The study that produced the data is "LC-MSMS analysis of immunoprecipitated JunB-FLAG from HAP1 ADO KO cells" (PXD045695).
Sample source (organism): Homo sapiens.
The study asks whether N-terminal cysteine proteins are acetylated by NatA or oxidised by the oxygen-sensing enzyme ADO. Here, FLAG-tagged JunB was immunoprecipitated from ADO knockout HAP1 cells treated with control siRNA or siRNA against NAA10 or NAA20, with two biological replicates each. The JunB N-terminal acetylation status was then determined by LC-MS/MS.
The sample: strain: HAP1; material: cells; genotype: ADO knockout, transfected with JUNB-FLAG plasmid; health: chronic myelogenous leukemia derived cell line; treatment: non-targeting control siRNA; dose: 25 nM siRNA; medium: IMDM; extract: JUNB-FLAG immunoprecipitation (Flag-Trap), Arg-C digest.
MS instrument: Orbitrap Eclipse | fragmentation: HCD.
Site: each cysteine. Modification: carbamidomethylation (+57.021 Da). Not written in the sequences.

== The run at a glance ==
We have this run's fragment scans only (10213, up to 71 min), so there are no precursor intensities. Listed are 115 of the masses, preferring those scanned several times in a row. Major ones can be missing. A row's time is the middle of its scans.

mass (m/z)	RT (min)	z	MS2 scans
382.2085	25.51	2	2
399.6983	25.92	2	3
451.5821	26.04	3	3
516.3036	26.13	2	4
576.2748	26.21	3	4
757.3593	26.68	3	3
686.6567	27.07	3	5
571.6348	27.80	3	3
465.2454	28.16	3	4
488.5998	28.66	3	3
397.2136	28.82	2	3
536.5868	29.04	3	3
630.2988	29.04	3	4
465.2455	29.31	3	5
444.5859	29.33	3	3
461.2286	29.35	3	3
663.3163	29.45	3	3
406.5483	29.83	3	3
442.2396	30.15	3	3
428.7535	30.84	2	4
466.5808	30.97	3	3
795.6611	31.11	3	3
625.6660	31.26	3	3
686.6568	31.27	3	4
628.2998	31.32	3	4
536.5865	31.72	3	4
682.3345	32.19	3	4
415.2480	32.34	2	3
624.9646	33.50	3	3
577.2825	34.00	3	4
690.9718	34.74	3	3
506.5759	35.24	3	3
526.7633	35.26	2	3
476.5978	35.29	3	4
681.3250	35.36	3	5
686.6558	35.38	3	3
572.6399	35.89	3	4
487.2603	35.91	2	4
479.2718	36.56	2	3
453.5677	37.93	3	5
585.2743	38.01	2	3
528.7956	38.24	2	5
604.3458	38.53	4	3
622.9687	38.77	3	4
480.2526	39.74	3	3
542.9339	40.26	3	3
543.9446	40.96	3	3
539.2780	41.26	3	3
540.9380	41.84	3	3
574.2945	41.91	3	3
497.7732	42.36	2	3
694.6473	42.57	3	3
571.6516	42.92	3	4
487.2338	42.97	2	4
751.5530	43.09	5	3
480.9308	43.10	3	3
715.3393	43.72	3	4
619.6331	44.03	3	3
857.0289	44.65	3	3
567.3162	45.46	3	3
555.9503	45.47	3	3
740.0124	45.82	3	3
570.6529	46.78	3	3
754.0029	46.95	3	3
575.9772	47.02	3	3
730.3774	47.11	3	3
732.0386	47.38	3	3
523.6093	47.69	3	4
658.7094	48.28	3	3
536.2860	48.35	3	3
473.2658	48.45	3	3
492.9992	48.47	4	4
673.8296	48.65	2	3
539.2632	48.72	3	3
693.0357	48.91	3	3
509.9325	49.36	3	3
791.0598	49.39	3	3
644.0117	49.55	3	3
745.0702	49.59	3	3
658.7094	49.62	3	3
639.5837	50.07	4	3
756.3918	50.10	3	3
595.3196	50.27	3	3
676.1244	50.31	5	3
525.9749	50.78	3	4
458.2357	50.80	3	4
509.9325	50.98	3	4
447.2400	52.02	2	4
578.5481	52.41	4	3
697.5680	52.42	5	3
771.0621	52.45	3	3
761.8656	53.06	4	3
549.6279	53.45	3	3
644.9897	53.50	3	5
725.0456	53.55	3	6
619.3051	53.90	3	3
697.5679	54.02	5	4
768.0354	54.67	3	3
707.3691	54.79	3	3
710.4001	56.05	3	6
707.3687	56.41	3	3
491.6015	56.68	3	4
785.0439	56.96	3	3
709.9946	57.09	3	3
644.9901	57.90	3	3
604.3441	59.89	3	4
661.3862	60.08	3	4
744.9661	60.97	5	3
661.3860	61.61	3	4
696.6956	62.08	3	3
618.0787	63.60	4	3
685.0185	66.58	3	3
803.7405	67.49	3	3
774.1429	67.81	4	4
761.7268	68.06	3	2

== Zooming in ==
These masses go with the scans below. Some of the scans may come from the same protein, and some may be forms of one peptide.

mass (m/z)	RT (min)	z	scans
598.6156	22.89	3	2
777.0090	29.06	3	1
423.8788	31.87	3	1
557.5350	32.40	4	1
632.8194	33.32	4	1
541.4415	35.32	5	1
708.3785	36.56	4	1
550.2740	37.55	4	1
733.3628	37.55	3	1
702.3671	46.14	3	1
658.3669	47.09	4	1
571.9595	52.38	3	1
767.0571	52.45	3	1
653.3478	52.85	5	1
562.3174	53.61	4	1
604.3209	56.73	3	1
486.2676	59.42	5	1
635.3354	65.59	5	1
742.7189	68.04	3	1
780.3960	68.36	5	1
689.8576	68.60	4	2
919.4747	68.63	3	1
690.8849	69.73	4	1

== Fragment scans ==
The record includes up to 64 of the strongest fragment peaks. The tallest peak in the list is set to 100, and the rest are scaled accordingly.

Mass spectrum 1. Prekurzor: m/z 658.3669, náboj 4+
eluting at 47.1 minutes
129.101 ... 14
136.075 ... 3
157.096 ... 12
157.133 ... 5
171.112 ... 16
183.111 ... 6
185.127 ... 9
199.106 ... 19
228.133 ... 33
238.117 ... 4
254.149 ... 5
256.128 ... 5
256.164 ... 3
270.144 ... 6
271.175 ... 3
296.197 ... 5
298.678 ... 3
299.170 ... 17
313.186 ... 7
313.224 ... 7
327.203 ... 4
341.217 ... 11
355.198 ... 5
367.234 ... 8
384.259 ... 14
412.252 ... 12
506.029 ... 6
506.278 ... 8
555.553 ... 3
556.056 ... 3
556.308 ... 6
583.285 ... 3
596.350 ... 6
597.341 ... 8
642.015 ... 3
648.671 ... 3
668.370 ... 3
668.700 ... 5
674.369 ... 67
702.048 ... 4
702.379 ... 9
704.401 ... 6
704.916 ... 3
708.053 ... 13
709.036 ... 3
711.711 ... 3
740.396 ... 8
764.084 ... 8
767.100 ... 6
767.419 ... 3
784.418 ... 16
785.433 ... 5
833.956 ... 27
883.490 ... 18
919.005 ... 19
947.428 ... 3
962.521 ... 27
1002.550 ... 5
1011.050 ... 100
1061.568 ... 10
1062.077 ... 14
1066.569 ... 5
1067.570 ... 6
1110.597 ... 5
Identified fragments:
| m/z | ion |
|---|---|
| 596.350 | y6 |
| 298.678 | y6(2+) |
| 597.341 | y11(2+) |
| 704.401 | y13(2+) |
| 784.418 | y14(2+) |
| 833.956 | y15(2+) |
| 556.308 | y15(3+) |
| 883.490 | y16(2+) |
| 919.005 | y17(2+) |
| 962.521 | y18(2+) |
| 642.015 | y18(3+) |
| 1011.050 | y19(2+) |
| 674.369 | y19(3+) |
| 1061.568 | y20(2+) |
| 708.053 | y20(3+) |
| 740.396 | y21(3+) |
| 764.084 | y22(3+) |
| 157.096 | b2 |
| 228.133 | b3 |
| 341.217 | b4 |
| 412.252 | b5 |
| 1066.569 | b21(2+) |
| 1002.550 | y19-NH3(2+) |
| 129.101 | a2 |
| 313.224 | a4 |
| 384.259 | a5 |
| 157.133 | internal-AL-CO |
| 171.112 | internal-VA |
| 185.127 | internal-AL |
| 199.106 | internal-PT |
| 238.117 | internal-PSA-H2O |
| 256.128 | internal-PSA |
| 256.164 | internal-ALA |
| 270.144 | internal-APT |
| 313.186 | internal-SKP |
| 355.198 | internal-PSAV |
| 1062.077 | y20(2+) iso1 |
Peptide call: GVALAPTPSAVVCTLPRESKPGGLPR (confidence 0.99)
From: Inactive phospholipase C-like protein 2 (PLCL2, Q9UPR0)

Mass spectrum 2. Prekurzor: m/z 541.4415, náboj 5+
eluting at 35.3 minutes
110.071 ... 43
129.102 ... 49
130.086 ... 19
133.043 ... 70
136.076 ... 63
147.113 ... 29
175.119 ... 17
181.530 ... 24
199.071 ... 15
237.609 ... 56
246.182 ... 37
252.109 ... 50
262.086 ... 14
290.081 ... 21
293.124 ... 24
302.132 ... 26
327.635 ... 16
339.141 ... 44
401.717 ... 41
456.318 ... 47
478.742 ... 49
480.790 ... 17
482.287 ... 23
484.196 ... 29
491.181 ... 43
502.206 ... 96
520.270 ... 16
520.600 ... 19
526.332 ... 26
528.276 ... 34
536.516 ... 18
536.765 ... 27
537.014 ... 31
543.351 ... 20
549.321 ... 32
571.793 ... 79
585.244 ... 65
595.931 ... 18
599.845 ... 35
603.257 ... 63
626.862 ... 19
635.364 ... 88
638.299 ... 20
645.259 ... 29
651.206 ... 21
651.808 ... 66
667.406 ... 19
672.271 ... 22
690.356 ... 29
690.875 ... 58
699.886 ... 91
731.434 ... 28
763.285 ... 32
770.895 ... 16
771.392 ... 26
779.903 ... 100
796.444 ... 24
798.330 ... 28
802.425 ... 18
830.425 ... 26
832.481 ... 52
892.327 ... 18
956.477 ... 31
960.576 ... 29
Identified fragments:
| m/z | ion |
|---|---|
| 175.119 | y1 |
| 482.287 | y4 |
| 667.406 | y6 |
| 796.444 | y7 |
| 956.477 | y8 |
| 478.742 | y8(2+) |
| 528.276 | y9(2+) |
| 571.793 | y10(2+) |
| 651.808 | y11(2+) |
| 638.299 | b5 |
| 798.330 | b6 |
| 491.181 | internal-PDYD |
| 110.071 | imm(H) |
| 133.043 | imm(C(cam)) |
| 136.076 | imm(Y) |
Peptide call: YKCSVCPDYDLCSVCEGKGLHR (confidence 0.90)
From: Sequestosome-1 (SQSTM1, Q13501)

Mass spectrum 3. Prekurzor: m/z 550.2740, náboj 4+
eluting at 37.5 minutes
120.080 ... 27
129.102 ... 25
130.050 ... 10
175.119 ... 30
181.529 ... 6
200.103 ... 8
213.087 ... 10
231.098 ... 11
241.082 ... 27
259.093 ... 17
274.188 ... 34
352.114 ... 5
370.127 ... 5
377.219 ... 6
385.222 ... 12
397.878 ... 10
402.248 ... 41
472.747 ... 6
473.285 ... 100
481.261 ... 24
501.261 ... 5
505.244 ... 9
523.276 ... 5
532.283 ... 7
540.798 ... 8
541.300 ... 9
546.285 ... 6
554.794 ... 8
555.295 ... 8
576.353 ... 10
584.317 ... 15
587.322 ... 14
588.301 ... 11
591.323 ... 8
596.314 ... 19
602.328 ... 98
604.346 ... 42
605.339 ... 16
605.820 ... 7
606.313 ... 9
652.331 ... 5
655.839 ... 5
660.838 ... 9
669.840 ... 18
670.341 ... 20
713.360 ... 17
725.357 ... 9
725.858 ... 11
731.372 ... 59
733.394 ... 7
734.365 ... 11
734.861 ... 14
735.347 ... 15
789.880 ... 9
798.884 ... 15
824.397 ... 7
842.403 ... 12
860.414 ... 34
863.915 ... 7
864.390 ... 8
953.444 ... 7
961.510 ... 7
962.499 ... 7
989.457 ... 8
Identified fragments:
| m/z | ion |
|---|---|
| 175.119 | y1 |
| 274.188 | y2 |
| 402.248 | y3 |
| 473.285 | y4 |
| 602.328 | y5 |
| 731.372 | y6 |
| 860.414 | y7 |
| 989.457 | y8 |
| 377.219 | b3 |
| 604.346 | b5 |
| 961.510 | b8 |
| 481.261 | b8(2+) |
| 554.794 | b9(2+) |
| 669.840 | b11(2+) |
| 734.365 | b12(2+) |
| 798.884 | b13(2+) |
| 385.222 | y3-NH3 |
| 584.317 | y5-H2O |
| 713.360 | y6-H2O |
| 842.403 | y7-H2O |
| 587.322 | b5-NH3 |
| 472.747 | b8-NH3(2+) |
| 546.285 | b9-NH3(2+) |
| 596.314 | b10-H2O(2+) |
| 660.838 | b11-H2O(2+) |
| 725.357 | b12-H2O(2+) |
| 789.880 | b13-H2O(2+) |
| 576.353 | a5 |
| 200.103 | internal-AQ |
| 213.087 | internal-TE-H2O |
| 231.098 | internal-TE |
| 241.082 | internal-EE-H2O |
| 259.093 | internal-EE |
| 505.244 | internal-KNDF |
| 120.080 | imm(F) |
| 555.295 | b9(2+) iso1 |
| 670.341 | b11(2+) iso1 |
| 725.858 | b12-H2O(2+) iso1 |
| 734.861 | b12(2+) iso1 |
Peptide call: KTFNIKNDFTEEEEAQVR (confidence 0.99)
From: S-phase kinase-associated protein 1 (SKP1, P63208)

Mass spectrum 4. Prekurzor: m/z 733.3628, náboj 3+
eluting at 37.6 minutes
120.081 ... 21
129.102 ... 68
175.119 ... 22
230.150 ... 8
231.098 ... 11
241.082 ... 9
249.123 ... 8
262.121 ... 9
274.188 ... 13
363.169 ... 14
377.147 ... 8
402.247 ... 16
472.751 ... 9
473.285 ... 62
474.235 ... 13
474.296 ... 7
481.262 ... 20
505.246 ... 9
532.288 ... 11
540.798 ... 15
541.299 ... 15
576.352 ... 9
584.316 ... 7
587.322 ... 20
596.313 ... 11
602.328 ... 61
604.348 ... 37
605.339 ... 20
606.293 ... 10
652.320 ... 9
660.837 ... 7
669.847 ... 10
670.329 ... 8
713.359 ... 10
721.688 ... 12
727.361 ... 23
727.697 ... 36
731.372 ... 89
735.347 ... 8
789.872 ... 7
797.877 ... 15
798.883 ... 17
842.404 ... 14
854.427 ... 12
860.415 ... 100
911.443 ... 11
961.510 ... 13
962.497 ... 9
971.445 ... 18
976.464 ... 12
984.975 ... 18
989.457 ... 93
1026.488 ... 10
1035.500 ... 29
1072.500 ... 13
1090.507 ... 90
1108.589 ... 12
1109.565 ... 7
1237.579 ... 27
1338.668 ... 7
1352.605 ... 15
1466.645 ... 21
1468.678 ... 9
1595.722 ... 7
Same neutral mass as scan 3, in a different charge state and at about the same time. The peaks in common include that scan's y1, y2, y3, y4, y5, y6, y7 and y8.
Identified fragments:
| m/z | ion |
|---|---|
| 175.119 | y1 |
| 274.188 | y2 |
| 402.247 | y3 |
| 473.285 | y4 |
| 602.328 | y5 |
| 731.372 | y6 |
| 860.415 | y7 |
| 989.457 | y8 |
| 1090.507 | y9 |
| 1237.579 | y10 |
| 1352.605 | y11 |
| 1466.645 | y12 |
| 797.877 | y13(2+) |
| 854.427 | y14(2+) |
| 911.443 | y15(2+) |
| 984.975 | y16(2+) |
| 1035.500 | y17(2+) |
| 230.150 | b2 |
| 604.348 | b5 |
| 961.510 | b8 |
| 481.262 | b8(2+) |
| 1108.589 | b9 |
| 1338.668 | b11 |
| 669.847 | b11(2+) |
| 798.883 | b13(2+) |
| 584.316 | y5-H2O |
| 713.359 | y6-H2O |
| 842.404 | y7-H2O |
| 971.445 | y8-H2O |
| 1072.500 | y9-H2O |
| 976.464 | y16-NH3(2+) |
| 1026.488 | y17-H2O(2+) |
| 474.235 | b4-NH3 |
| 587.322 | b5-NH3 |
| 472.751 | b8-NH3(2+) |
| 596.313 | b10-H2O(2+) |
| 660.837 | b11-H2O(2+) |
| 789.872 | b13-H2O(2+) |
| 576.352 | a5 |
| 727.361 | parent-H2O(3+) |
| 727.697 | parent-NH3(3+) |
| 231.098 | internal-TE |
| 249.123 | internal-TF |
| 262.121 | internal-FN |
| 363.169 | internal-TFN |
| 377.147 | internal-NDF |
| 505.246 | internal-KNDF |
| 120.081 | imm(F) |
Peptide call: KTFNIKNDFTEEEEAQVR (confidence 0.99)
From: S-phase kinase-associated protein 1 (SKP1, P63208)

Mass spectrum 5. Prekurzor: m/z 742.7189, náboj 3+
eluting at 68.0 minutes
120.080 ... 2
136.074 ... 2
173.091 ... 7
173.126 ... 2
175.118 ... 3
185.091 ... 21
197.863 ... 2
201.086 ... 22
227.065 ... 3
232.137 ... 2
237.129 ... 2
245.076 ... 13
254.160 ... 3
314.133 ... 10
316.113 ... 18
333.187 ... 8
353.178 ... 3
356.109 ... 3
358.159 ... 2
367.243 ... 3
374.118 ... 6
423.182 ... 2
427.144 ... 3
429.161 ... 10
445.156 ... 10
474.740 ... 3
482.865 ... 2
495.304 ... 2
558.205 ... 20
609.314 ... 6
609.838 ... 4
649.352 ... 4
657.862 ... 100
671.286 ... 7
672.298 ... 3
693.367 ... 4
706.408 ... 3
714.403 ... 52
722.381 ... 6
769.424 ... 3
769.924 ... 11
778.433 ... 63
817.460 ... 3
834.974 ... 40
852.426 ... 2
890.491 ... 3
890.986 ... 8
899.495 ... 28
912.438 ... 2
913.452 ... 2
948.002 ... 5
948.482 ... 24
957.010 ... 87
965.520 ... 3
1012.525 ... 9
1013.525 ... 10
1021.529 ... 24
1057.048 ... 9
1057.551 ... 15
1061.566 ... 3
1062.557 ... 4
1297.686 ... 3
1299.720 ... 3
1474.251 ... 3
Identified fragments:
| m/z | ion |
|---|---|
| 175.118 | y1 |
| 232.137 | y2 |
| 333.187 | y3 |
| 722.381 | y6 |
| 948.482 | y8 |
| 474.740 | y8(2+) |
| 1061.566 | y9 |
| 657.862 | y11(2+) |
| 714.403 | y12(2+) |
| 778.433 | y13(2+) |
| 834.974 | y14(2+) |
| 899.495 | y15(2+) |
| 957.010 | y16(2+) |
| 1021.529 | y17(2+) |
| 1057.048 | y18(2+) |
| 185.091 | b2 |
| 314.133 | b3 |
| 429.161 | b4 |
| 558.205 | b5 |
| 671.286 | b6 |
| 912.438 | b8 |
| 353.178 | y6-NH3(2+) |
| 1297.686 | y11-NH3 |
| 649.352 | y11-NH3(2+) |
| 769.424 | y13-H2O(2+) |
| 769.924 | y13-NH3(2+) |
| 890.491 | y15-H2O(2+) |
| 890.986 | y15-NH3(2+) |
| 948.002 | y16-H2O(2+) |
| 1012.525 | y17-H2O(2+) |
| 173.091 | internal-AE-CO |
| 201.086 | internal-AE |
| 227.065 | internal-ED-H2O |
| 245.076 | internal-ED |
| 254.160 | internal-PR |
| 316.113 | internal-AED |
| 356.109 | internal-EDE-H2O |
| 358.159 | internal-DEL |
| 367.243 | internal-LPR |
| 374.118 | internal-EDE |
| 445.156 | internal-AEDE |
| 495.304 | internal-QLPR |
| 120.080 | imm(F) |
| 1057.551 | y18(2+) iso1 |
Peptide call: (ac)-AAEDELQLPRLPELFETGR (confidence 0.99)
From: Immunoglobulin-binding protein 1 (IGBP1, P78318)

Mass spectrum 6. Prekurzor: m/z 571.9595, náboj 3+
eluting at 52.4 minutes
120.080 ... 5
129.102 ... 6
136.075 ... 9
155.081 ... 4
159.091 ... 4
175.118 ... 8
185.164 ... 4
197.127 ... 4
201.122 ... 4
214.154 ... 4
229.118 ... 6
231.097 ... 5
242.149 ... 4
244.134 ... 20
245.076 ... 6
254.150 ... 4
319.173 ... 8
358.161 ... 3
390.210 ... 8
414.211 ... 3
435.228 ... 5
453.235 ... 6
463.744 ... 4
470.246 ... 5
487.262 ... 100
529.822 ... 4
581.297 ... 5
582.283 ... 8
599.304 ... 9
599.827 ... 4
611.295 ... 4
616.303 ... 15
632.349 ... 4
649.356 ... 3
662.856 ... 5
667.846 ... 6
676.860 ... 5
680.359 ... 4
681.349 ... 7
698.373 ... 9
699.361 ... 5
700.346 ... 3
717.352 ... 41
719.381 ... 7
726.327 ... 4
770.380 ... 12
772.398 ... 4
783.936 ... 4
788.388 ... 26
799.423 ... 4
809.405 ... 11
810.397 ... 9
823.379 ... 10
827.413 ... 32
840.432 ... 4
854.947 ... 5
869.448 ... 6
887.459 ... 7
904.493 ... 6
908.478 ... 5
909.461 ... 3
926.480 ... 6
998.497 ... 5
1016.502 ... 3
Identified fragments:
| m/z | ion |
|---|---|
| 175.118 | y1 |
| 319.173 | y3 |
| 390.210 | y4 |
| 487.262 | y5 |
| 244.134 | y5(2+) |
| 616.303 | y6 |
| 717.352 | y7 |
| 788.388 | y8 |
| 887.459 | y9 |
| 1016.502 | y10 |
| 242.149 | b2 |
| 599.304 | b5 |
| 698.373 | b6 |
| 827.413 | b7 |
| 926.480 | b8 |
| 770.380 | y8-H2O |
| 869.448 | y9-H2O |
| 435.228 | y9-H2O(2+) |
| 998.497 | y10-H2O |
| 453.235 | b4-NH3 |
| 581.297 | b5-H2O |
| 582.283 | b5-NH3 |
| 680.359 | b6-H2O |
| 681.349 | b6-NH3 |
| 809.405 | b7-H2O |
| 908.478 | b8-H2O |
| 909.461 | b8-NH3 |
| 214.154 | a2 |
| 799.423 | a7 |
| 201.122 | internal-LD-CO |
| 229.118 | internal-LD |
| 231.097 | internal-TE |
| 245.076 | internal-DE |
| 358.161 | internal-LDE |
Peptide call: QLLDEVEVATEPAGSR (confidence 0.99)
From: Immunoglobulin-binding protein 1 (IGBP1, P78318)

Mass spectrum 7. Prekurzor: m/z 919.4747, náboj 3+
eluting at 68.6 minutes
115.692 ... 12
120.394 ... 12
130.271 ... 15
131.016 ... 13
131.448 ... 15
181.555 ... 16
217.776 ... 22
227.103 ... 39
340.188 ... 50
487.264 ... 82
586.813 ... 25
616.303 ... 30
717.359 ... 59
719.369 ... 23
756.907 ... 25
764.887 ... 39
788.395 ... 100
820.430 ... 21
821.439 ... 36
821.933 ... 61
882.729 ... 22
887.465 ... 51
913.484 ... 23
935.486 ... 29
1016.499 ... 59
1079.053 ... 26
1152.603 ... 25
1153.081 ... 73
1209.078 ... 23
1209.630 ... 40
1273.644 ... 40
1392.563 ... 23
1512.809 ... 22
Relative to scan 6, this peptide measures about 1042.55 Da heavier. Shared peaks include that scan's y5, y6, y7, y8 and y10.
Identified fragments:
| m/z | ion |
|---|---|
| 487.264 | y5 |
| 616.303 | y6 |
| 717.359 | y7 |
| 788.395 | y8 |
| 1016.499 | y10 |
| 1079.053 | y20(2+) |
| 1273.644 | y23(2+) |
| 340.188 | b3 |
| 887.465 | b8 |
| 1512.809 | b13 |
| 756.907 | b13(2+) |
| 821.439 | b14(2+) |
| 935.486 | b16(2+) |
| 913.484 | parent-H2O(3+) |
| 227.103 | internal-PE |
Peptide call: LPELFETGRQLLDEVEVATEPAGSR (confidence 0.99)
From: Immunoglobulin-binding protein 1 (IGBP1, P78318)

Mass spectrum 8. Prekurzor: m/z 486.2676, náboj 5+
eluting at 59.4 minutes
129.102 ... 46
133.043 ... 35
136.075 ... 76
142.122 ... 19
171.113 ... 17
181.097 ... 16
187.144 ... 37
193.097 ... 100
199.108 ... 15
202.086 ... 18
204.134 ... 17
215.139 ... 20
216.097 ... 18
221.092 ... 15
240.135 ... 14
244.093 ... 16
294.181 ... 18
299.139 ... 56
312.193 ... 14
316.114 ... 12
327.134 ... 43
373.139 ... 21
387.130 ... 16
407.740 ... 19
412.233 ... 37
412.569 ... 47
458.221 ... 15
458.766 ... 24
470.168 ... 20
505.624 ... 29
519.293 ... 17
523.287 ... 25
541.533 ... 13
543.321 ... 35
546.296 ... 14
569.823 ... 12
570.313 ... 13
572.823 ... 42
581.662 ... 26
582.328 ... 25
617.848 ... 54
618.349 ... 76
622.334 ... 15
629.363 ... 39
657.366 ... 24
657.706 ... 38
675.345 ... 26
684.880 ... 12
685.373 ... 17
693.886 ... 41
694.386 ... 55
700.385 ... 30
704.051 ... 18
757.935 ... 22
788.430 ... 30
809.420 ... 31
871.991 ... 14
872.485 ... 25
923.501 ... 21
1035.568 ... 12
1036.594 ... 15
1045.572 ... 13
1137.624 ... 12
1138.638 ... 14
Identified fragments:
| m/z | ion |
|---|---|
| 546.296 | y4 |
| 675.345 | y5 |
| 788.430 | y6 |
| 458.766 | y7(2+) |
| 1045.572 | y8 |
| 523.287 | y8(2+) |
| 572.823 | y9(2+) |
| 629.363 | y10(2+) |
| 693.886 | y11(2+) |
| 757.935 | y12(2+) |
| 505.624 | y12(3+) |
| 543.321 | y13(3+) |
| 871.991 | y14(2+) |
| 581.662 | y14(3+) |
| 657.366 | y16(3+) |
| 700.385 | y17(3+) |
| 215.139 | b2 |
| 458.221 | b4 |
| 684.880 | y11-H2O(2+) |
| 685.373 | y11-NH3(2+) |
| 187.144 | a2 |
| 657.706 | y16(3+) iso1 |
| 694.386 | y11(2+) iso1 |
| 872.485 | y14(2+) iso1 |
Peptide call: LTNENLDLKELVEKLEKNER (confidence 0.99)
From: Unconventional myosin-Vb (MYO5B, Q9ULV0)

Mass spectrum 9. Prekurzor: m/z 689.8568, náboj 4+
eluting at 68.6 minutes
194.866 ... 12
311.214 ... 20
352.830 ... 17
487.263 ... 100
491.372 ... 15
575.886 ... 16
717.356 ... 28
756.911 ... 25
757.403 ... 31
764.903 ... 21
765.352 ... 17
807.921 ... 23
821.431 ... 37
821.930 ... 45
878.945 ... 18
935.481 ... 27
Same neutral mass as scan 7, in a different charge state and at about the same time. Recurring here: that scan's b13(2+), b14(2+), b16(2+), y5 and y7.
Identified fragments:
| m/z | ion |
|---|---|
| 487.263 | y5 |
| 717.356 | y7 |
| 756.911 | b13(2+) |
| 821.431 | b14(2+) |
| 935.481 | b16(2+) |
| 821.930 | b14(2+) iso1 |
Peptide call: LPELFETGRQLLDEVEVATEPAGSR (confidence 0.60)
From: Immunoglobulin-binding protein 1 (IGBP1, P78318), if the peptide is right

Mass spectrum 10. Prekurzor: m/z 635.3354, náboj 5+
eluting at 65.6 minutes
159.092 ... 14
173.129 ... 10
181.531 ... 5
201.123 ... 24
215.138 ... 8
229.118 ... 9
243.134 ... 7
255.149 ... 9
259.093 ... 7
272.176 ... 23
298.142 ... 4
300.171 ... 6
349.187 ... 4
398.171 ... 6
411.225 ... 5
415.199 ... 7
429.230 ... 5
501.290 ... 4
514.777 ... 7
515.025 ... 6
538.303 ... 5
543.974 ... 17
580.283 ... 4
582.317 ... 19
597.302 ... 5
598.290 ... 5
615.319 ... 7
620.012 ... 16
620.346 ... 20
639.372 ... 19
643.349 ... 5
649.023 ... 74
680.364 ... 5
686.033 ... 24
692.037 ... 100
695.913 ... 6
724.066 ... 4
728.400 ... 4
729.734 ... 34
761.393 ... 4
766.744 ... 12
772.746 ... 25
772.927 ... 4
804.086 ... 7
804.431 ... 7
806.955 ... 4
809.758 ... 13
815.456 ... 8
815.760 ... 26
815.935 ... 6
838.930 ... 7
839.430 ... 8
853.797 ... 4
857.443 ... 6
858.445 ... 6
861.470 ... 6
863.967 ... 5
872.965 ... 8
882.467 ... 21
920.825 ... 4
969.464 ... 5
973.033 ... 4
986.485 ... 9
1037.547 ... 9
Identified fragments:
| m/z | ion |
|---|---|
| 349.187 | y3 |
| 501.290 | y12(3+) |
| 815.456 | y13(2+) |
| 543.974 | y13(3+) |
| 872.965 | y14(2+) |
| 582.317 | y14(3+) |
| 620.012 | y15(3+) |
| 973.033 | y16(2+) |
| 649.023 | y16(3+) |
| 1037.547 | y17(2+) |
| 692.037 | y17(3+) |
| 729.734 | y18(3+) |
| 772.746 | y19(3+) |
| 815.760 | y20(3+) |
| 882.467 | y22(3+) |
| 300.171 | b2 |
| 415.199 | b3 |
| 615.319 | b5 |
| 728.400 | b6 |
| 857.443 | b7 |
| 986.485 | b8 |
| 863.967 | y14-H2O(2+) |
| 597.302 | b5-H2O |
| 839.430 | b7-H2O |
| 272.176 | a2 |
| 173.129 | internal-IS-CO |
| 201.123 | internal-IS |
| 215.138 | internal-LE-CO |
| 229.118 | internal-ID |
| 243.134 | internal-LE |
| 259.093 | internal-EE |
| 159.092 | imm(W) |
| 620.346 | y15(3+) iso1 |
Peptide call: WIDISLEEIESIDQEIKILRERDSSR (confidence 0.99)
From: Immunoglobulin-binding protein 1 (IGBP1, P78318)

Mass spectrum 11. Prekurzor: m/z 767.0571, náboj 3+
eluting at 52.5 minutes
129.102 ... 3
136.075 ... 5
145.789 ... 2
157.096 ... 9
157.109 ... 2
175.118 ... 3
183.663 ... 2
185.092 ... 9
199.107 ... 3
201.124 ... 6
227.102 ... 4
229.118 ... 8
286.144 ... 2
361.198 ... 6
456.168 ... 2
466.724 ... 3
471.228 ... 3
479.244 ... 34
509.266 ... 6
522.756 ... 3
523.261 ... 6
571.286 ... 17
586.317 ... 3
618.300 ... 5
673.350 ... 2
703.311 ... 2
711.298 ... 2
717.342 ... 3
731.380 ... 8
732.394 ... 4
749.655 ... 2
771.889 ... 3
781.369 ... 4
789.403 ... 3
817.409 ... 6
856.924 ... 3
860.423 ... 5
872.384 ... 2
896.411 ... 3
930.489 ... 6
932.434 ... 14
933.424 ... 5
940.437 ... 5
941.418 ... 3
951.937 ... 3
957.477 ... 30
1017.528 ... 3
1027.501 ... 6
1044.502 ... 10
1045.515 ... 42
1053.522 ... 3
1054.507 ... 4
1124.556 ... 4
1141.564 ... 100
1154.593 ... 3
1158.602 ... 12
Identified fragments:
| m/z | ion |
|---|---|
| 175.118 | y1 |
| 361.198 | y2 |
| 618.300 | y4 |
| 731.380 | y5 |
| 860.423 | y6 |
| 957.477 | y7 |
| 479.244 | y7(2+) |
| 1044.502 | y8 |
| 522.756 | y8(2+) |
| 1141.564 | y9 |
| 571.286 | y9(2+) |
| 229.118 | b2 |
| 286.144 | b3 |
| 717.342 | b7 |
| 932.434 | b10 |
| 466.724 | b10(2+) |
| 1045.515 | b11 |
| 523.261 | b11(2+) |
| 1158.602 | b12 |
| 157.109 | y1-H2O |
| 1027.501 | b11-H2O |
| 1054.507 | b20-NH3(2+) |
| 201.124 | a2 |
| 1017.528 | a11 |
| 157.096 | internal-PS-CO |
| 185.092 | internal-PS |
| 199.107 | internal-PE-CO |
| 227.102 | internal-PE |
Peptide call: VEGSSKESAGLIPSPELQEWR (confidence 0.99)
From: 55 kDa erythrocyte membrane protein (MPP1, Q00013)

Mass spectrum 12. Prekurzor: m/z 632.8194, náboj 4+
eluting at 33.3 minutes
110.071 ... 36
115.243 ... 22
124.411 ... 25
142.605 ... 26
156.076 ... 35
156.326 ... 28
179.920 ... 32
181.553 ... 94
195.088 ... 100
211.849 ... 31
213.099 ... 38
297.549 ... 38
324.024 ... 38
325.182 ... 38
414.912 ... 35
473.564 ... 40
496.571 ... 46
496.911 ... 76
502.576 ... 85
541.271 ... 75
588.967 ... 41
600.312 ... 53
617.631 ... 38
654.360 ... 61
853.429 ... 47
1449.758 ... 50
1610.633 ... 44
Identified fragments:
| m/z | ion |
|---|---|
| 156.076 | y1 |
| 213.099 | y2 |
| 541.271 | y6 |
| 654.360 | y7 |
| 195.088 | b2 |
| 473.564 | b13(3+) |
| 502.576 | b14(3+) |
| 110.071 | imm(H) |
Peptide call: GHAFAQCPKAVHNSVAAQLTGVAGH (confidence 0.90)
From: Zinc finger CCHC domain-containing protein 3 (ZCCHC3, Q9NUD5)

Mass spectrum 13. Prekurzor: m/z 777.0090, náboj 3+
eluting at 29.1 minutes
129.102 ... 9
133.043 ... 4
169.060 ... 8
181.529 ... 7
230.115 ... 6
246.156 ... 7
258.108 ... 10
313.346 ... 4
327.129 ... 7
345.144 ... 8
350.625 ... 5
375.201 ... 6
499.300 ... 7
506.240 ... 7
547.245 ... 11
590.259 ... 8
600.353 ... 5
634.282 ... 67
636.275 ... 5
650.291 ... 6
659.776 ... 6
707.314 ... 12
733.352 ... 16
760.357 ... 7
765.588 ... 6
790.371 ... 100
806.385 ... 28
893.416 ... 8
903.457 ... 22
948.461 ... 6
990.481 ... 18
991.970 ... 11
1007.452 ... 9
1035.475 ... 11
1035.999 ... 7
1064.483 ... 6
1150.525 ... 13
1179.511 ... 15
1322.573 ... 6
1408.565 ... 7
Identified fragments:
| m/z | ion |
|---|---|
| 246.156 | y2 |
| 375.201 | y3 |
| 547.245 | y5 |
| 634.282 | y6 |
| 733.352 | y7 |
| 790.371 | y8 |
| 903.457 | y9 |
| 990.481 | y10 |
| 1150.525 | y11 |
| 1322.573 | y13 |
| 506.240 | b4 |
| 650.291 | b6 |
| 707.314 | b7 |
| 806.385 | b8 |
| 893.416 | b9 |
| 1007.452 | b10 |
| 1064.483 | b11 |
| 1179.511 | b12 |
| 590.259 | b12(2+) |
| 1408.565 | b14-H2O |
| 133.043 | imm(C(cam)) |
Peptide call: ARYDSGGVSNGDCSLGVSGDEAR (confidence 0.99)
From: Inactive phospholipase C-like protein 2 (PLCL2, Q9UPR0)

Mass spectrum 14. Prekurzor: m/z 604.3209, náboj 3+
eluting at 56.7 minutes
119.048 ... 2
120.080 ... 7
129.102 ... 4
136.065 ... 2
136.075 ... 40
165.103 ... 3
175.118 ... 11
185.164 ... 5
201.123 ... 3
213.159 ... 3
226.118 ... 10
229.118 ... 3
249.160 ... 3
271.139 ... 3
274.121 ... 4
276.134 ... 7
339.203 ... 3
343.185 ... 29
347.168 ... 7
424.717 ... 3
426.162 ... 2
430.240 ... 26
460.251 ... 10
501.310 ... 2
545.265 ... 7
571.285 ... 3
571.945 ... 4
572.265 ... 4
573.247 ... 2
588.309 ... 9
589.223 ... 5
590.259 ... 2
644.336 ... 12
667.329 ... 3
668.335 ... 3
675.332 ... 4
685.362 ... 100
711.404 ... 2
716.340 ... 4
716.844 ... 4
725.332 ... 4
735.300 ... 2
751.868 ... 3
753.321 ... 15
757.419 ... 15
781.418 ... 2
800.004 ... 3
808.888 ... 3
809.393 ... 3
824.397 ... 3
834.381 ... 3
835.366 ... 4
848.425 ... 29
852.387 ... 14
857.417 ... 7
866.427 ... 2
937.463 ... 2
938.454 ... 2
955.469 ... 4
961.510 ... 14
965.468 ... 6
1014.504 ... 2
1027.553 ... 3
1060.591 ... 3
Identified fragments:
| m/z | ion |
|---|---|
| 175.118 | y1 |
| 430.240 | y4 |
| 545.265 | y5 |
| 644.336 | y6 |
| 757.419 | y7 |
| 1027.553 | y10 |
| 274.121 | b2 |
| 955.469 | b10 |
| 667.329 | b7-H2O |
| 937.463 | b10-H2O |
Peptide call: LCSGPGIVGNVLVDPSAR (confidence 0.90)
From: Mannose-1-phosphate guanylyltransferase catalytic subunit beta (GMPPB, Q9Y5P6)
Another precursor seems to contribute: FQAEGGYVLYPQIGDR/3 at m/z 604.97, with b2 276.134, b3 347.168, y4 460.251, y5 588.309, b6 590.259, y6 685.362, b7 753.321, y7 848.425, b8 852.387, y8 961.510, b9 965.468

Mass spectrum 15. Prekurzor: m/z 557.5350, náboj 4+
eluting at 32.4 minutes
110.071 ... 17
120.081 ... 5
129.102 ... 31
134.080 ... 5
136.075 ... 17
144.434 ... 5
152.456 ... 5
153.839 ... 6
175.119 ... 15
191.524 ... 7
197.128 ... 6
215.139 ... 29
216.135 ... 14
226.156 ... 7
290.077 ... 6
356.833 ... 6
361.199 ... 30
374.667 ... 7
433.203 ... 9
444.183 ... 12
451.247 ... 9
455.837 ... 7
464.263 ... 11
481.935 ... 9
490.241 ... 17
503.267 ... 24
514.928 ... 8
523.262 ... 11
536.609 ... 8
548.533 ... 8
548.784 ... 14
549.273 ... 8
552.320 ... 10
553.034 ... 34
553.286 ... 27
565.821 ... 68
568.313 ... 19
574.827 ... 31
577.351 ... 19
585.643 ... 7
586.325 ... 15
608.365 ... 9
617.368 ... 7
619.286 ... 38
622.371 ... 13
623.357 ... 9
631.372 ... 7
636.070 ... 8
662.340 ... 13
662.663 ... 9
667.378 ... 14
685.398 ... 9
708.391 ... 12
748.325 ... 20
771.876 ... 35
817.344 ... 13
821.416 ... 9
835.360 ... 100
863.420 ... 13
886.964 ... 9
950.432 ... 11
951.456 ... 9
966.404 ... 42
Identified fragments:
| m/z | ion |
|---|---|
| 175.119 | y1 |
| 361.199 | y2 |
| 490.241 | y3 |
| 619.286 | y4 |
| 748.325 | y5 |
| 374.667 | y5(2+) |
| 835.360 | y6 |
| 966.404 | y7 |
| 771.876 | y12(2+) |
| 821.416 | y13(2+) |
| 662.340 | y16(3+) |
| 586.325 | b5 |
| 685.398 | b6 |
| 574.827 | b10(2+) |
| 631.372 | b11(2+) |
| 817.344 | y6-H2O |
| 568.313 | b5-H2O |
| 667.378 | b6-H2O |
| 565.821 | b10-H2O(2+) |
| 622.371 | b11-H2O(2+) |
| 215.139 | a2 |
| 553.034 | parent-H2O(4+) |
| 553.286 | parent-NH3(4+) |
| 197.128 | internal-VP |
| 216.135 | internal-SK |
| 226.156 | internal-PK |
| 464.263 | internal-PKTH |
| 577.351 | internal-PKTHL |
| 708.391 | internal-PKTHLM |
| 110.071 | imm(H) |
Peptide call: ELSKQVPKTHLMSEEEWR (confidence 0.99)
From: Cyclin-dependent kinases regulatory subunit 2 (CKS2, P33552)

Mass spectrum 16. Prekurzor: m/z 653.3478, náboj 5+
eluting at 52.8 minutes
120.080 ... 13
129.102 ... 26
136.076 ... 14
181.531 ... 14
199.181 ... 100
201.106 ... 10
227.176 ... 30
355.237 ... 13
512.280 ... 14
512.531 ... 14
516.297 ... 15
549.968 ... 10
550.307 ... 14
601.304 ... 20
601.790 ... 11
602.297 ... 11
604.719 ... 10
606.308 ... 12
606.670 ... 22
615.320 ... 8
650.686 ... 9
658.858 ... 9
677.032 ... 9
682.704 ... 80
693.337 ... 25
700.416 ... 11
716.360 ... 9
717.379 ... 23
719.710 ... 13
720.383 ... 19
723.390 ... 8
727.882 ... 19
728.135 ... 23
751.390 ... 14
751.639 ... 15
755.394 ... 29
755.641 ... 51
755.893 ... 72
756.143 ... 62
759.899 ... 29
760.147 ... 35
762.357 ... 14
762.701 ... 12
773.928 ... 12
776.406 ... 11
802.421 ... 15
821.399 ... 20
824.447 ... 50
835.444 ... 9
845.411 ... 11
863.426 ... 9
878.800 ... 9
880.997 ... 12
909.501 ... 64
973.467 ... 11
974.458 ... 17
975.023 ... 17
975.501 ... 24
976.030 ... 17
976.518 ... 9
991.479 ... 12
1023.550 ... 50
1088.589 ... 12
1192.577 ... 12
Identified fragments:
| m/z | ion |
|---|---|
| 606.308 | y5 |
| 693.337 | y6 |
| 821.399 | y7 |
| 1192.577 | y10 |
| 717.379 | y12(2+) |
| 773.928 | y13(2+) |
| 824.447 | y14(2+) |
| 549.968 | y14(3+) |
| 880.997 | y15(2+) |
| 909.501 | y16(2+) |
| 606.670 | y16(3+) |
| 975.023 | y17(2+) |
| 1023.550 | y18(2+) |
| 682.704 | y18(3+) |
| 802.421 | y21(3+) |
| 835.444 | y22(3+) |
| 227.176 | b2 |
| 355.237 | b3 |
| 1088.589 | b9 |
| 199.181 | a2 |
| 120.080 | imm(F) |
| 550.307 | y14(3+) iso1 |
Peptide call: LIQFEKVTEEPMGITLKLNEKQSCTVAR (confidence 0.99)
From: 55 kDa erythrocyte membrane protein (MPP1, Q00013)

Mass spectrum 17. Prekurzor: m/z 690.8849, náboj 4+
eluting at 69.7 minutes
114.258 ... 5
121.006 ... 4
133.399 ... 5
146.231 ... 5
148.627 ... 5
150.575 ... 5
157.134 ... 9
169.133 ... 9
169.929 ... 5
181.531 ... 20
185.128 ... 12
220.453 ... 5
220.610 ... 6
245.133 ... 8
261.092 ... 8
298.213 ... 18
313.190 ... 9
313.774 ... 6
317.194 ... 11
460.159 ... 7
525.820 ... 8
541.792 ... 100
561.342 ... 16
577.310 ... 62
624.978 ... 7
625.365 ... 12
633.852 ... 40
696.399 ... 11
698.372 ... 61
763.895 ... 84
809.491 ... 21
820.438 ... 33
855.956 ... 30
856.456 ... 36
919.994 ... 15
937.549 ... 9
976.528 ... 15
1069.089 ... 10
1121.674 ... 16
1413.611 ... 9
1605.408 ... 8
Identified fragments:
| m/z | ion |
|---|---|
| 317.194 | y3 |
| 541.792 | y11(2+) |
| 577.310 | y12(2+) |
| 633.852 | y13(2+) |
| 698.372 | y14(2+) |
| 763.895 | y15(2+) |
| 820.438 | y16(2+) |
| 855.956 | y17(2+) |
| 919.994 | y18(2+) |
| 976.528 | y19(2+) |
| 185.128 | b2 |
| 298.213 | b3 |
| 625.365 | b7 |
| 809.491 | b9 |
| 1121.674 | b12 |
| 157.134 | a2 |
| 245.133 | internal-LM |
| 261.092 | internal-ME |
| 313.190 | internal-LQA |
| 856.456 | y17(2+) iso1 |
Peptide call: ALLAGQAALLQALMELAPASAPARDAAR (confidence 0.99)
From: Protein HGH1 homolog (HGH1, Q9BTY7)

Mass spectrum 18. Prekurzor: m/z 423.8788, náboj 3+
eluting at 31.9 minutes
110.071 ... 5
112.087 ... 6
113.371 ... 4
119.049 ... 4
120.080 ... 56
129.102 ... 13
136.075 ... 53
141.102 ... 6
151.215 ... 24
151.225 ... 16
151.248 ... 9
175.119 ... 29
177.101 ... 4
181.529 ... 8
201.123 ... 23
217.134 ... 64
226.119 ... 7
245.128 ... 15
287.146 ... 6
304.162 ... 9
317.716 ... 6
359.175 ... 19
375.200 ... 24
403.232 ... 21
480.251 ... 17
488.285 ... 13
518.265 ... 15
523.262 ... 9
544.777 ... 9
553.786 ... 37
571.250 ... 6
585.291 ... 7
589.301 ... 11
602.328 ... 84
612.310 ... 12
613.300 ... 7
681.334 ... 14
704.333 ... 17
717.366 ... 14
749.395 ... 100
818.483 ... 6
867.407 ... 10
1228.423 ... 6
Identified fragments:
| m/z | ion |
|---|---|
| 175.119 | y1 |
| 304.162 | y2 |
| 403.232 | y3 |
| 518.265 | y4 |
| 589.301 | y5 |
| 704.333 | y6 |
| 480.251 | y8(2+) |
| 553.786 | y9(2+) |
| 681.334 | b5 |
| 867.407 | b7 |
| 544.777 | y9-H2O(2+) |
| 112.087 | imm(R-NH3) |
| 120.080 | imm(F) |
| 136.075 | imm(Y) |
Peptide call: YFRVDADVER (confidence 0.99)
From: Protein FAM110B (FAM110B, Q8TC76)

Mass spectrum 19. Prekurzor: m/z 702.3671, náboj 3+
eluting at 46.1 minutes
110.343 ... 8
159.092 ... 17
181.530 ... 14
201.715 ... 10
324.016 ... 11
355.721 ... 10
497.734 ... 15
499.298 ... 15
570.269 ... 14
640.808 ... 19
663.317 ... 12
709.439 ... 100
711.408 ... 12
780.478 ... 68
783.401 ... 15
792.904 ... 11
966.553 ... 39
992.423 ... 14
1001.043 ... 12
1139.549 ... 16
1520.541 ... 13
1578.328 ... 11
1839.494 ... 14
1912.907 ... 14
Identified fragments:
| m/z | ion |
|---|---|
| 499.298 | y4 |
| 709.439 | y6 |
| 780.478 | y7 |
| 966.553 | y8 |
| 783.401 | b7 |
| 1139.549 | b10 |
| 570.269 | b10(2+) |
| 663.317 | b11(2+) |
| 497.734 | b9-NH3(2+) |
| 159.092 | imm(W) |
Peptide call: LPREESANNQWAPLNPIR (confidence 0.90)
From: Protein jagged-2 (JAG2, Q9Y219)

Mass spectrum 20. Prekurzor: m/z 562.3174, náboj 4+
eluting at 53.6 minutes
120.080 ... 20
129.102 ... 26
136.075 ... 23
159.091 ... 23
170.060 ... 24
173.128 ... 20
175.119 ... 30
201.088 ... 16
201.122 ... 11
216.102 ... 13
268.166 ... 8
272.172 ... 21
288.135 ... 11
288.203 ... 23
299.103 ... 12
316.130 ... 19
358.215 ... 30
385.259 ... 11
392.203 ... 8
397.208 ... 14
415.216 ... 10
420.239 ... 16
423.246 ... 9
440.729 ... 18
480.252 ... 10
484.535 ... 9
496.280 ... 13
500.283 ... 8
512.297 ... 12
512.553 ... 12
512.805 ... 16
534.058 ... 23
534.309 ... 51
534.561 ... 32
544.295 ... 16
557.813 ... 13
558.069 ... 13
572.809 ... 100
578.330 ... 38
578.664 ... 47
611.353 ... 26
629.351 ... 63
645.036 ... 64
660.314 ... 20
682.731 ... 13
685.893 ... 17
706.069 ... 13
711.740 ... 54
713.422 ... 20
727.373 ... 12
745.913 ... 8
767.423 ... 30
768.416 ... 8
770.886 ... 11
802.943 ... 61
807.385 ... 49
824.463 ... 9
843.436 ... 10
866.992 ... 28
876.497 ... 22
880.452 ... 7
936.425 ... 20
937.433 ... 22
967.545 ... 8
Identified fragments:
| m/z | ion |
|---|---|
| 175.119 | y1 |
| 288.203 | y2 |
| 358.215 | y6(2+) |
| 480.252 | y8(2+) |
| 544.295 | y9(2+) |
| 572.809 | y10(2+) |
| 629.351 | y11(2+) |
| 685.893 | y12(2+) |
| 767.423 | y13(2+) |
| 802.943 | y14(2+) |
| 866.992 | y15(2+) |
| 578.330 | y15(3+) |
| 611.353 | y16(3+) |
| 645.036 | y17(3+) |
| 682.731 | y18(3+) |
| 512.297 | y18(4+) |
| 711.740 | y19(3+) |
| 534.058 | y19(4+) |
| 201.088 | b2 |
| 415.216 | b4 |
| 713.422 | b7 |
| 397.208 | b4-H2O |
| 496.280 | b5-H2O |
| 557.813 | parent-H2O(4+) |
| 173.128 | internal-SL-CO |
| 201.122 | internal-SL |
| 136.075 | imm(Y) |
| 534.309 | y19(4+) iso1 |
| 534.561 | y19(4+) iso2 |
| 558.069 | parent-H2O(4+) iso1 |
| 578.664 | y15(3+) iso1 |
Peptide call: (ac)-ASLTVKAYLLGKEDAAREIR (confidence 0.99)
From: Sequestosome-1 (SQSTM1, Q13501)

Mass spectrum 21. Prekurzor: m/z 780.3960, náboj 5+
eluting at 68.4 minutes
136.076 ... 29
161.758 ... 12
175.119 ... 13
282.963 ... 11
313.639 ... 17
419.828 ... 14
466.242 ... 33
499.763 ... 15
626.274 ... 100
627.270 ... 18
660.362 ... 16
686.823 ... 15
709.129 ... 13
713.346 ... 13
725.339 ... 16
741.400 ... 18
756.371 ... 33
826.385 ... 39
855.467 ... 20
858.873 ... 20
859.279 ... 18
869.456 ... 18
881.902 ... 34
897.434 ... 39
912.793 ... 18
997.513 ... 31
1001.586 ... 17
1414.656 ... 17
Identified fragments:
| m/z | ion |
|---|---|
| 175.119 | y1 |
| 466.242 | y4 |
| 626.274 | y5 |
| 313.639 | y5(2+) |
| 725.339 | y6 |
| 826.385 | y7 |
| 897.434 | y8 |
| 756.371 | b6 |
| 869.456 | b7 |
| 997.513 | b8 |
| 686.823 | y12-NH3(2+) |
| 136.076 | imm(Y) |
Peptide call: IPREEMLQMQDIVLNEVKKVDSEYIATVCGSFR (confidence 0.90)
From: DNA polymerase beta (POLB, P06746)

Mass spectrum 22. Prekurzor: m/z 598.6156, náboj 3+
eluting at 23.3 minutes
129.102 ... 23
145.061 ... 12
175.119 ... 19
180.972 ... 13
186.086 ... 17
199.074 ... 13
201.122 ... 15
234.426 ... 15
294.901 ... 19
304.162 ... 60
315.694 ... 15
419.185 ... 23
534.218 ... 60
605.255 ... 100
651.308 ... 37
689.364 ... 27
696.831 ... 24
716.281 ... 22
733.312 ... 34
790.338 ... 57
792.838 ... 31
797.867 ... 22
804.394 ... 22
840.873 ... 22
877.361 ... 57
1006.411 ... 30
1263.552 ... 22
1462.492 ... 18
Identified fragments:
| m/z | ion |
|---|---|
| 175.119 | y1 |
| 304.162 | y2 |
| 419.185 | y3 |
| 534.218 | y4 |
| 605.255 | y5 |
| 733.312 | y6 |
| 790.338 | y7 |
| 877.361 | y8 |
| 1006.411 | y9 |
| 1263.552 | y12 |
| 840.873 | y16(2+) |
| 201.122 | b2 |
| 689.364 | b7 |
| 716.281 | y6-NH3 |
| 145.061 | internal-SG |
| 186.086 | internal-GQ |
Peptide call: LSAMKSAVESGQADDER (confidence 0.99)
From: Immunoglobulin-binding protein 1 (IGBP1, P78318)

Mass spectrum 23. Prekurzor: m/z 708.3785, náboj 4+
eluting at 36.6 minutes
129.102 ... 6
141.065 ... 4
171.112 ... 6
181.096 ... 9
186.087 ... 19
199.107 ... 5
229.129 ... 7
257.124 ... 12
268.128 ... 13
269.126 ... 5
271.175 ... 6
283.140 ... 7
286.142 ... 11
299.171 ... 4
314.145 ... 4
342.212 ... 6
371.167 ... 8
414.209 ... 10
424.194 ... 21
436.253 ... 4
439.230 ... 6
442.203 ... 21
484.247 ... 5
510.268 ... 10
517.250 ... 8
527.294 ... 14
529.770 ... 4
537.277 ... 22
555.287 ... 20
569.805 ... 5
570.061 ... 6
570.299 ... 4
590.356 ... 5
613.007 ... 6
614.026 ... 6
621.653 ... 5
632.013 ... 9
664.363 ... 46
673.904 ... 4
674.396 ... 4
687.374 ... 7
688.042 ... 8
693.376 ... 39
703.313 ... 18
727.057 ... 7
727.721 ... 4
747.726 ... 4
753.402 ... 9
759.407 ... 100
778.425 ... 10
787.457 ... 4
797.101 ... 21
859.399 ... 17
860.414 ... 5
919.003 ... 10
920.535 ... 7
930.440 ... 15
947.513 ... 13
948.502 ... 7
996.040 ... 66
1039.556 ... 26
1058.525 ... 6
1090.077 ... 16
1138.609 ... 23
Identified fragments:
| m/z | ion |
|---|---|
| 517.250 | y7 |
| 703.313 | y9 |
| 859.399 | y11 |
| 930.440 | y12 |
| 1058.525 | y13 |
| 529.770 | y13(2+) |
| 778.425 | y19(2+) |
| 919.003 | y22(2+) |
| 613.007 | y22(3+) |
| 947.513 | y23(2+) |
| 632.013 | y23(3+) |
| 996.040 | y24(2+) |
| 664.363 | y24(3+) |
| 1039.556 | y25(2+) |
| 693.376 | y25(3+) |
| 1090.077 | y26(2+) |
| 727.057 | y26(3+) |
| 1138.609 | y27(2+) |
| 759.407 | y27(3+) |
| 797.101 | y28(3+) |
| 186.087 | b3 |
| 257.124 | b4 |
| 314.145 | b5 |
| 371.167 | b6 |
| 442.203 | b7 |
| 555.287 | b8 |
| 424.194 | b7-H2O |
| 537.277 | b8-H2O |
| 229.129 | a4 |
| 414.209 | a7 |
| 527.294 | a8 |
| 171.112 | internal-LG |
| 181.096 | internal-PT-H2O |
| 199.107 | internal-PT |
| 268.128 | internal-PTS-H2O |
| 286.142 | internal-PTS |
| 299.171 | internal-GGAL |
| 436.253 | internal-PGPAL |
Peptide call: GGAAGGALPTSPGPALGAKGALKAGVGEGGGGGGR (confidence 0.99)
From: Inactive phospholipase C-like protein 2 (PLCL2, Q9UPR0)

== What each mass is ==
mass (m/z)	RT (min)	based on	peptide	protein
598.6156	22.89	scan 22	LSAMKSAVESGQADDER	IGBP1
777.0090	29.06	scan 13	ARYDSGGVSNGDCSLGVSGDEAR	PLCL2
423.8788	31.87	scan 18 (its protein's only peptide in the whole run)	YFRVDADVER	FAM110B (rests on one peptide)
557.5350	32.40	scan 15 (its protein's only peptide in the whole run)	ELSKQVPKTHLMSEEEWR	CKS2 (rests on one peptide)
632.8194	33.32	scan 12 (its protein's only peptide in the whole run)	GHAFAQCPKAVHNSVAAQLTGVAGH	ZCCHC3 (rests on one peptide)
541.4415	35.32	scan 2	YKCSVCPDYDLCSVCEGKGLHR	SQSTM1
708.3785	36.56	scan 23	GGAAGGALPTSPGPALGAKGALKAGVGEGGGGGGR	PLCL2
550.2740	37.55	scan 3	KTFNIKNDFTEEEEAQVR	SKP1
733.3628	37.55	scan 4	KTFNIKNDFTEEEEAQVR	SKP1
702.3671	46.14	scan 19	LPREESANNQWAPLNPIR	JAG2
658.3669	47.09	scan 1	GVALAPTPSAVVCTLPRESKPGGLPR	PLCL2
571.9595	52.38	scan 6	QLLDEVEVATEPAGSR	IGBP1
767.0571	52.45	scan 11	VEGSSKESAGLIPSPELQEWR	MPP1
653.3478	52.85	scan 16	LIQFEKVTEEPMGITLKLNEKQSCTVAR	MPP1
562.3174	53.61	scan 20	(ac)-ASLTVKAYLLGKEDAAREIR	SQSTM1
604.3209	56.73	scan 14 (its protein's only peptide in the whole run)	LCSGPGIVGNVLVDPSAR	GMPPB (rests on one peptide)
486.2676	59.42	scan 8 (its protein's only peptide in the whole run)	LTNENLDLKELVEKLEKNER	MYO5B (rests on one peptide)
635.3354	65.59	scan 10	WIDISLEEIESIDQEIKILRERDSSR	IGBP1
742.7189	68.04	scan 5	(ac)-AAEDELQLPRLPELFETGR	IGBP1
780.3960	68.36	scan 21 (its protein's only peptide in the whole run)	IPREEMLQMQDIVLNEVKKVDSEYIATVCGSFR	POLB (rests on one peptide)
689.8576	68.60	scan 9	LPELFETGRQLLDEVEVATEPAGSR (uncertain)	IGBP1, if the peptide is right
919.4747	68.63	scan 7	LPELFETGRQLLDEVEVATEPAGSR	IGBP1
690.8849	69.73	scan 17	ALLAGQAALLQALMELAPASAPARDAAR	HGH1

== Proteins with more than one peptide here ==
- Scans 1, 13 and 23: 3 peptides of Inactive phospholipase C-like protein 2 (PLCL2, Q9UPR0). These scans cover residues 7-41, 47-69 and 78-103 of its 1127 residues.
- Scans 2 and 20: 2 peptides of Sequestosome-1 (SQSTM1, Q13501). These scans cover residues 2-21 and 140-161 of its 440 residues.
- Scans 5, 6, 7, 10 and 22: 5 peptides of Immunoglobulin-binding protein 1 (IGBP1, P78318). These scans cover residues 2-36, 172-188 and 200-225 of its 339 residues. Scan 9 may belong here too.
- Scans 11 and 16: 2 peptides of 55 kDa erythrocyte membrane protein (MPP1, Q00013). These scans cover residues 71-98 and 207-227 of its 466 residues.